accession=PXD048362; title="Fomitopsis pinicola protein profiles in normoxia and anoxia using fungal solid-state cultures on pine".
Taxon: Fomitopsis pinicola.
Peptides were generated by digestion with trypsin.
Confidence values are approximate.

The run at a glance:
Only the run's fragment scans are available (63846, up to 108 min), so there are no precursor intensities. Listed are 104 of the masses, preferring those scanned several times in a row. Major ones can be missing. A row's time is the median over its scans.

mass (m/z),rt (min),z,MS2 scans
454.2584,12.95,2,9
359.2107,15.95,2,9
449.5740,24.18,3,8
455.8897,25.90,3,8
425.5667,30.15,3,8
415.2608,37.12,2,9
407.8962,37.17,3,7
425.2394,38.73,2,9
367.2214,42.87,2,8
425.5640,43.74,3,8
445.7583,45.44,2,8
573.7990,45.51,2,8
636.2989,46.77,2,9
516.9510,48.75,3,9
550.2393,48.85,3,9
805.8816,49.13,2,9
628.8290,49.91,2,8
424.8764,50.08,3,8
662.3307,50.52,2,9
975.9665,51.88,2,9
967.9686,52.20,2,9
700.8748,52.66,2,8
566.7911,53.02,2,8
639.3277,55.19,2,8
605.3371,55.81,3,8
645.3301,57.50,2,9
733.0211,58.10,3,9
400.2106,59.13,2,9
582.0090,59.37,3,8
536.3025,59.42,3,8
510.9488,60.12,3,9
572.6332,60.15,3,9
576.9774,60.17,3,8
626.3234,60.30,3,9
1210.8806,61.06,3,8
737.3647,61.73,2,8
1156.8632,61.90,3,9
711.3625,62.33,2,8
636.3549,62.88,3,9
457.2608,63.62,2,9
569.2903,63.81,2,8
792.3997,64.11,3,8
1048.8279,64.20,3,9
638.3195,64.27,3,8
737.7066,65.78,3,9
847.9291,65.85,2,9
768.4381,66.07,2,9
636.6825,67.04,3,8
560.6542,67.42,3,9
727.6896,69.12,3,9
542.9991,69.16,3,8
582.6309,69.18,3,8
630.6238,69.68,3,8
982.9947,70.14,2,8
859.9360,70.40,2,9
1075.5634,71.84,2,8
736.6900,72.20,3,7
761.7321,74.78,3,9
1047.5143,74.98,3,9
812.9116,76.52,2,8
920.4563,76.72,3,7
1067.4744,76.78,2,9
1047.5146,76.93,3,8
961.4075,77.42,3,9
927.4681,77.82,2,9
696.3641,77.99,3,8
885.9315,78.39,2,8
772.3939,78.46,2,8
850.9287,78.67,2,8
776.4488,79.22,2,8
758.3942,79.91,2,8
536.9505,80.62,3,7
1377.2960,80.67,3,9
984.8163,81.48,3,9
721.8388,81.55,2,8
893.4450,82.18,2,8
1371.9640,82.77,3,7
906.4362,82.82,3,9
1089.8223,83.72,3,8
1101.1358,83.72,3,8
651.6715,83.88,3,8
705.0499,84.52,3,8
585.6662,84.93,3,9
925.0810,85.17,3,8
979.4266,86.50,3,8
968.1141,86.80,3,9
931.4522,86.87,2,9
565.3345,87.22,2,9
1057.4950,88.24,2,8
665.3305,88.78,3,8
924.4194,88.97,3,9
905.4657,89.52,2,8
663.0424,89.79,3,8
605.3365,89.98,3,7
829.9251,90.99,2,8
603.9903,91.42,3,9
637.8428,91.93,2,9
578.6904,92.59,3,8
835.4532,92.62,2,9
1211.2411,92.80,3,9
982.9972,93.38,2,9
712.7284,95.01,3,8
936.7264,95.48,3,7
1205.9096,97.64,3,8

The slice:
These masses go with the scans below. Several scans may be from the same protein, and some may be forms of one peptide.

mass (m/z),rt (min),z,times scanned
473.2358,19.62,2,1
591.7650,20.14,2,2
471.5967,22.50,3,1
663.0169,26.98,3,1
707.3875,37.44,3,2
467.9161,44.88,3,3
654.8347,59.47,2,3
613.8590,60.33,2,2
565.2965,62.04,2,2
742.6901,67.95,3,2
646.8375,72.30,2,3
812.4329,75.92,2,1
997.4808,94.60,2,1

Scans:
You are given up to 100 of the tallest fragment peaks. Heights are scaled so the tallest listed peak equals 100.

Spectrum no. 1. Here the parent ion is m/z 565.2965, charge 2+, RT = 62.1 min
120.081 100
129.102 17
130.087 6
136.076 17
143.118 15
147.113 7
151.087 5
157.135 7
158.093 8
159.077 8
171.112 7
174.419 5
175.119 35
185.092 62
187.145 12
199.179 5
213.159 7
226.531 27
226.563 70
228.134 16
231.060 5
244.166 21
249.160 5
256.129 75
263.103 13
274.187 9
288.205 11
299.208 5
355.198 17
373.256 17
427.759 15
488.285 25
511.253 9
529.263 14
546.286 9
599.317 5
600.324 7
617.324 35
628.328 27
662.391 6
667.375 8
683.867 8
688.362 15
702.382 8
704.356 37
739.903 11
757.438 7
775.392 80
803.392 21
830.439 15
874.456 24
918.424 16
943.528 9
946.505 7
Annotation: y1 175.12; y2 288.21; y4 546.29; y5 617.32; y6 704.36; y7 775.39; y8 874.46; b2 185.09; b3 256.13; b4 355.20; y1-NH3 158.09; y4-NH3 529.26; y5-H2O 599.32; a3 228.13; int. AV-CO 143.12; int. AS 159.08; int. AV 171.11
Best candidate: (ac)-AAAVASAEEIR
Confidence in the match: very high
From: Septin-type G domain-containing protein (FOMPIDRAFT_1024398, S8FL02, Fomitopsis schrenkii)
Probably mixed in: KAVDDVFDDAEDVVR/3 at m/z 564.94, with y2 274.19; b3 299.21; y3 373.26; y4 488.29; b6 628.33; y6 688.36; y7 803.39

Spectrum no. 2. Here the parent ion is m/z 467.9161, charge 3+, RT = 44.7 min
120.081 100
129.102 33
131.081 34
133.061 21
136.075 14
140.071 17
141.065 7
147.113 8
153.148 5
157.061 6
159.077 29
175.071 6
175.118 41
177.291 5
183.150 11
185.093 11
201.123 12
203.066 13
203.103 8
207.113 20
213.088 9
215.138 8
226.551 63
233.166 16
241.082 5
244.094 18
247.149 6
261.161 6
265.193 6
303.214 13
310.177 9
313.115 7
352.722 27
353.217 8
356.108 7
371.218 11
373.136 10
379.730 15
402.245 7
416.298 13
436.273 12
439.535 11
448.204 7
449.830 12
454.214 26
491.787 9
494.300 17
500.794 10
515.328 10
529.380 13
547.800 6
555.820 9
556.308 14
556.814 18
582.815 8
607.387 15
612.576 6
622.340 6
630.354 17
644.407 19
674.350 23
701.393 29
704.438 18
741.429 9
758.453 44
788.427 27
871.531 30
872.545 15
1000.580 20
Annotation: y1 175.12; y2 303.21; y3 416.30; y4 529.38; y4(2+) 265.19; y5 644.41; y6 758.45; y6(2+) 379.73; y7 871.53; y7(2+) 436.27; y8 1000.58; y8(2+) 500.79; y10(2+) 622.34; b2 159.08; y6-NH3 741.43; y6-NH3(2+) 371.22; y8-H2O(2+) 491.79; y9-H2O(2+) 555.82; y9-NH3(2+) 556.31; b2-H2O 141.07; a2 131.08; int. DQE 373.14; y9-NH3(2+) iso1 556.81
Best candidate: ASDQEINDLLKR
Confidence in the match: very high
From: MPN domain-containing protein (FOMPIDRAFT_1019454, S8DW98, Fomitopsis schrenkii)
Probably mixed in: FSADLINR/2 at m/z 468.25, with y3 402.25; y4 515.33; y5 630.35; y6 701.39; y7 788.43

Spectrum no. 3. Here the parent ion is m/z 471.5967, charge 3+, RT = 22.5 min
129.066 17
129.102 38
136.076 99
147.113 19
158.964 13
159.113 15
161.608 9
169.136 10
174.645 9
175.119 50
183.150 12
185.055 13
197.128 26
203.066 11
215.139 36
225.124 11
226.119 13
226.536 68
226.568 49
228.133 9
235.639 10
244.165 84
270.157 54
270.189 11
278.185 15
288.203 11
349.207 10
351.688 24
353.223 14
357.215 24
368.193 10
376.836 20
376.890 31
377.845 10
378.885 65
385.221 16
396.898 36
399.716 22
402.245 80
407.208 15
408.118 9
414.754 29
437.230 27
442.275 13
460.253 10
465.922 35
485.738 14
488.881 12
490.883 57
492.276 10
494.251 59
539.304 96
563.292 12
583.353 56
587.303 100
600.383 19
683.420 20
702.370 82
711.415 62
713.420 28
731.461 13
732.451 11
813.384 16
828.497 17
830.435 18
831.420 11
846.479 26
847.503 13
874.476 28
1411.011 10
Annotation: y1 175.12; y2 288.20; y3 402.25; y4 539.30; y4(2+) 270.16; y5 702.37; y5(2+) 351.69; y6 830.44; b2 270.19; b4(2+) 235.64; b5 583.35; b6 711.42; b7 874.48; b9(2+) 563.29; y3-NH3 385.22; y6-NH3(2+) 407.21; a6 683.42; a7 846.48; parent-NH3(3+) 465.92; Imm-Y 136.08
Best candidate: IRAELQYHNIR
Confidence in the match: very high
From: Septin-type G domain-containing protein (FOMPIDRAFT_1024398, S8FL02, Fomitopsis schrenkii)

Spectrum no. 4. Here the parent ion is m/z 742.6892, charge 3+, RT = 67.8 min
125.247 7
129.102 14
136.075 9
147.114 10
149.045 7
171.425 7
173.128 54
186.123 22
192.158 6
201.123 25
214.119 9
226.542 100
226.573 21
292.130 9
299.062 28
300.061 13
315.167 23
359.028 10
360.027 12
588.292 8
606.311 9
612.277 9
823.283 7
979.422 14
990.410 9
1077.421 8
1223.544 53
Annotation: y1 147.11; y5 606.31; y8 979.42; y10 1223.54; y10(2+) 612.28; b2 201.12; b3 315.17; y1-H2O 129.10; a2 173.13; int. VN-CO 186.12; int. VN 214.12; int. SFG 292.13
Best candidate: TVNVANSFGIPFEEDEKDSK
Confidence in the match: high
From: MPN domain-containing protein (FOMPIDRAFT_1019454, S8DW98, Fomitopsis schrenkii)

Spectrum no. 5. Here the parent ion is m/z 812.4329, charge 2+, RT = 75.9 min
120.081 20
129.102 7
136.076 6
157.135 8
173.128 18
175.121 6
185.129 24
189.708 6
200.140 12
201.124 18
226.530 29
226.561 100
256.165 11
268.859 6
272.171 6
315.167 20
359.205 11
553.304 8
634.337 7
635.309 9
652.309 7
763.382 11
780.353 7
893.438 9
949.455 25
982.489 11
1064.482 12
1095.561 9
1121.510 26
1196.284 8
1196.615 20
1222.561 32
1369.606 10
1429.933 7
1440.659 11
Annotation: y6 634.34; y9 982.49; y10 1095.56; y11 1196.62; b2 201.12; b3 315.17; y1-H2O 129.10; a2 173.13; Imm-F 120.08
Best candidate: SINITINSFGTELSK
Confidence in the match: high
From: V-type proton ATPase subunit (FOMPIDRAFT_69178, S8G4Q9, Fomitopsis schrenkii)
Probably mixed in: IAAFTGDWQFESPR/2 at m/z 812.89, with y1 175.12; b2 185.13; b3 256.17; y2 272.17; y3 359.21; y7 949.46; y8 1064.48; y12 1440.66

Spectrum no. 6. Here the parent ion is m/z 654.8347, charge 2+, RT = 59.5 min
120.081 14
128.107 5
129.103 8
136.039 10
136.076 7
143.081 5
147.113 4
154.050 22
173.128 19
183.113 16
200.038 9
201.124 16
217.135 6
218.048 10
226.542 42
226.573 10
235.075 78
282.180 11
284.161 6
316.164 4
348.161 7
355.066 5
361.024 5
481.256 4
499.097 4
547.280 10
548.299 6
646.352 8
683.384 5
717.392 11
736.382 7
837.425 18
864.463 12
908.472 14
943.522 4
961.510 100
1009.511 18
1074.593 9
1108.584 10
Annotation: y5 547.28; y6 646.35; y7 717.39; y8 864.46; y9 961.51; y9(2+) 481.26; y10 1074.59; b2 235.08; b3 348.16; b3-CH4SO 284.16; int. PFA 316.16; Imm-F 120.08
Best candidate: SM(ox)IPFAVVGSER
Confidence in the match: very high
From: Septin-type G domain-containing protein (FOMPIDRAFT_1024398, S8FL02, Fomitopsis schrenkii)

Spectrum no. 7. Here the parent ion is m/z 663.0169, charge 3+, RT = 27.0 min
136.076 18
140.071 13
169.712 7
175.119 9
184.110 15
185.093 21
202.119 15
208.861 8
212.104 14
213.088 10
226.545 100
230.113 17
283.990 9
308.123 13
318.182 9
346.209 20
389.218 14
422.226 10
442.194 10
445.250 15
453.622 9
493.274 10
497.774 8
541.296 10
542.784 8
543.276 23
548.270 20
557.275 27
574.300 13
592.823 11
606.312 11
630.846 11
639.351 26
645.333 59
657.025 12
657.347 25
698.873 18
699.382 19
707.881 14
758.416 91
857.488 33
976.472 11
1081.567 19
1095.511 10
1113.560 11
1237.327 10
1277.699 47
Annotation: y1 175.12; y4 445.25; y5 574.30; y6 645.33; y7 758.42; y8 857.49; y9(2+) 497.77; y10 1081.57; y10(2+) 541.30; y12 1277.70; y12(2+) 639.35; y13(2+) 707.88; b2 230.11; y5-NH3 557.28; y12-NH3(2+) 630.85; b2-H2O 212.10; b2-NH3 213.09; b4-H2O 442.19; b9-NH3 976.47; b11-H2O(2+) 606.31; b13-NH3(2+) 698.87; a2 202.12; parent-NH3(3+) 657.35
Best candidate: QTTEIHPVSHVIAENGVR
Confidence in the match: very high
From: Septin-type G domain-containing protein (FOMPIDRAFT_1024398, S8FL02, Fomitopsis schrenkii)

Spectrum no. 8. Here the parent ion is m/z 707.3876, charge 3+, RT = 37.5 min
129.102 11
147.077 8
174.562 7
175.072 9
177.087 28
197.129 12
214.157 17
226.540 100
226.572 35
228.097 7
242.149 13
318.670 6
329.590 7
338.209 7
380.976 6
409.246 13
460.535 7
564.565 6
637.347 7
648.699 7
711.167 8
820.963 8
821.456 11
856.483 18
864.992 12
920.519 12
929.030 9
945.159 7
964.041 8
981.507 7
Annotation: y2 177.09; y10 981.51; b2 242.15; b16(2+) 864.99; b17(2+) 929.03; b3-NH3 338.21; b4-NH3 409.25; b15-NH3(2+) 820.96; b16-NH3(2+) 856.48; b17-NH3(2+) 920.52; b18-NH3(2+) 964.04; a2 214.16
Best candidate: QLLALKEQTNPRPPAAQSSA
Confidence in the match: high
From: Septin-type G domain-containing protein (FOMPIDRAFT_1024398, S8FL02, Fomitopsis schrenkii)

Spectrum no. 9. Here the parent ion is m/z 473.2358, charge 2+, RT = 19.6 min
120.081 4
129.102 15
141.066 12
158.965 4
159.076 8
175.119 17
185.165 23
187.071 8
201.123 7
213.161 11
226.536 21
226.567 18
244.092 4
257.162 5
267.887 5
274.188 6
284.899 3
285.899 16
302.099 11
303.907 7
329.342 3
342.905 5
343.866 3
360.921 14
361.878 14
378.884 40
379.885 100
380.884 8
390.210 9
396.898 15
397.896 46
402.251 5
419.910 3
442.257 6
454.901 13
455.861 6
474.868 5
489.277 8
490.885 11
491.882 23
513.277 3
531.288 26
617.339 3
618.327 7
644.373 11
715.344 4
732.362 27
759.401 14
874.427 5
Annotation: y1 175.12; y2 274.19; y4 531.29; y5 644.37; y6 759.40; y7 874.43; b2 187.07; b3 302.10; y2-NH3 257.16; y4-H2O 513.28; a2 159.08
Best candidate: ADDIEQVR
Confidence in the match: very high
From: V-type proton ATPase subunit (FOMPIDRAFT_69178, S8G4Q9, Fomitopsis schrenkii)

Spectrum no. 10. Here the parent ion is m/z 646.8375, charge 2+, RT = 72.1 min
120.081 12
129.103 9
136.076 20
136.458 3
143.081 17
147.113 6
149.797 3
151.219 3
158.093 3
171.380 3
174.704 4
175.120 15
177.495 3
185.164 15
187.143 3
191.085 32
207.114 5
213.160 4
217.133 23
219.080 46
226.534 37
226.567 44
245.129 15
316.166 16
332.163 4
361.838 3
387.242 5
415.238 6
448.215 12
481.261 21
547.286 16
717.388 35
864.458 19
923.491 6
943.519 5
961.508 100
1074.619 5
Against scan 6, this peptide measures about 15.99 Da lighter. Recurring here: that scan's y5, y7, y8, y9 and y9(2+). Shifted by that mass: that scan's b2 to 219.08, b3 to 332.16.
Annotation: y1 175.12; y4 448.22; y5 547.29; y7 717.39; y8 864.46; y9 961.51; y9(2+) 481.26; b2 219.08; b3 332.16; y1-NH3 158.09; a2 191.09; int. PF-CO 217.13; int. PF 245.13; int. PFA 316.17; int. PFAV 415.24; Imm-F 120.08
Best candidate: SMIPFAVVGSER
Confidence in the match: very high
From: Septin-type G domain-containing protein (FOMPIDRAFT_1024398, S8FL02, Fomitopsis schrenkii)

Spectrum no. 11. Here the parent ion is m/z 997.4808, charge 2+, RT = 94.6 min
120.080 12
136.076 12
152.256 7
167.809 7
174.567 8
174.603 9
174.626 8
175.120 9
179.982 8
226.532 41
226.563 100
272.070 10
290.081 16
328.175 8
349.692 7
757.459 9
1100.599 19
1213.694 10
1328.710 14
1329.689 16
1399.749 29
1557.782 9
Annotation: y1 175.12; y6 757.46; y9 1100.60; y10 1213.69; y11 1328.71; y12 1399.75; b2 290.08; b2-H2O 272.07; Imm-F 120.08
Best candidate: EC(cam)FSAADLDDLNIEIIR
Confidence in the match: very high
From: V-type proton ATPase subunit (FOMPIDRAFT_69178, S8G4Q9, Fomitopsis schrenkii)

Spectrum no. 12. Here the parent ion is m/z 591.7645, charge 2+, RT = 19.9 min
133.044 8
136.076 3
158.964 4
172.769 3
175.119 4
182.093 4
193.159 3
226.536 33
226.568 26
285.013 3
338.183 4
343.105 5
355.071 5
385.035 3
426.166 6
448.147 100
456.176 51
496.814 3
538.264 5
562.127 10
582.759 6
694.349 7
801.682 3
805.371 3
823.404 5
Annotation: y1 175.12; y2 338.18; y4 538.26; y6 694.35; y7 823.40; b2-H2O 182.09; b3-NH3 343.11; parent-H2O(2+) 582.76; Imm-C(cam) 133.04; Imm-Y 136.08
Best candidate: QAC(cam)EGVAEYR
Confidence in the match: very high
From: V-type proton ATPase subunit (FOMPIDRAFT_69178, S8G4Q9, Fomitopsis schrenkii)

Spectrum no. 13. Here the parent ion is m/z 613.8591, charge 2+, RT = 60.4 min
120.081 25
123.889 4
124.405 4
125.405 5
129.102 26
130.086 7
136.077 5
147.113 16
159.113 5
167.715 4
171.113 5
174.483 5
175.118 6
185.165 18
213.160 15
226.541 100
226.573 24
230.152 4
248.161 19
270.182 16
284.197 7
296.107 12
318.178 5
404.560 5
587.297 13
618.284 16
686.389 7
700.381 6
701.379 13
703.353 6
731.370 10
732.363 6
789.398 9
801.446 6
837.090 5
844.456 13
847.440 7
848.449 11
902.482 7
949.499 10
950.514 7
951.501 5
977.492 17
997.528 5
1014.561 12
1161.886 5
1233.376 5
Annotation: y1 147.11; y3 318.18; y6 618.28; y7 731.37; y8 844.46; y10 1014.56; b2 213.16; b3 270.18; y1-H2O 129.10; y1-NH3 130.09; y10-NH3 997.53; a2 185.17; int. IGI 284.20
Best candidate: VIGILLGQDNGK
Confidence in the match: very high
From: MPN domain-containing protein (FOMPIDRAFT_1019454, S8DW98, Fomitopsis schrenkii)

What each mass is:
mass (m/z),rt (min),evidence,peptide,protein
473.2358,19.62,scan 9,ADDIEQVR,V-type proton ATPase subunit (S8G4Q9)
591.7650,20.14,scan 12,QAC(cam)EGVAEYR,V-type proton ATPase subunit (S8G4Q9)
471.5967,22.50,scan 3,IRAELQYHNIR,Septin-type G domain-containing protein (S8FL02)
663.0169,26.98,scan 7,QTTEIHPVSHVIAENGVR,Septin-type G domain-containing protein (S8FL02)
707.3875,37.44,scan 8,QLLALKEQTNPRPPAAQSSA,Septin-type G domain-containing protein (S8FL02)
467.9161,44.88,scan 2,ASDQEINDLLKR,MPN domain-containing protein (S8DW98)
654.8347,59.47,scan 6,SM(ox)IPFAVVGSER,Septin-type G domain-containing protein (S8FL02)
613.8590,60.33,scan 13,VIGILLGQDNGK,MPN domain-containing protein (S8DW98)
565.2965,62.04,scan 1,(ac)-AAAVASAEEIR,Septin-type G domain-containing protein (S8FL02)
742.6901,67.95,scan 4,TVNVANSFGIPFEEDEKDSK,MPN domain-containing protein (S8DW98)
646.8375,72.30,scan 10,SMIPFAVVGSER,Septin-type G domain-containing protein (S8FL02)
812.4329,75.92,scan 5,SINITINSFGTELSK,V-type proton ATPase subunit (S8G4Q9)
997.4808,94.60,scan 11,EC(cam)FSAADLDDLNIEIIR,V-type proton ATPase subunit (S8G4Q9)

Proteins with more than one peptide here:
- Scans 1, 3, 6, 7, 8 and 10: 5 peptides of Septin-type G domain-containing protein (FOMPIDRAFT_1024398, S8FL02, Fomitopsis schrenkii). These scans cover residues 2-12, 76-93, 199-209, 231-242 and 302-321 of its 321 residues.
- Scans 2, 4 and 13: 3 peptides of MPN domain-containing protein (FOMPIDRAFT_1019454, S8DW98, Fomitopsis schrenkii). These scans cover residues 43-74 and 111-122 of its 335 residues.
- Scans 5, 9, 11 and 12: 4 peptides of V-type proton ATPase subunit (FOMPIDRAFT_69178, S8G4Q9, Fomitopsis schrenkii). These scans cover residues 163-179, 217-231 and 255-272 of its 373 residues.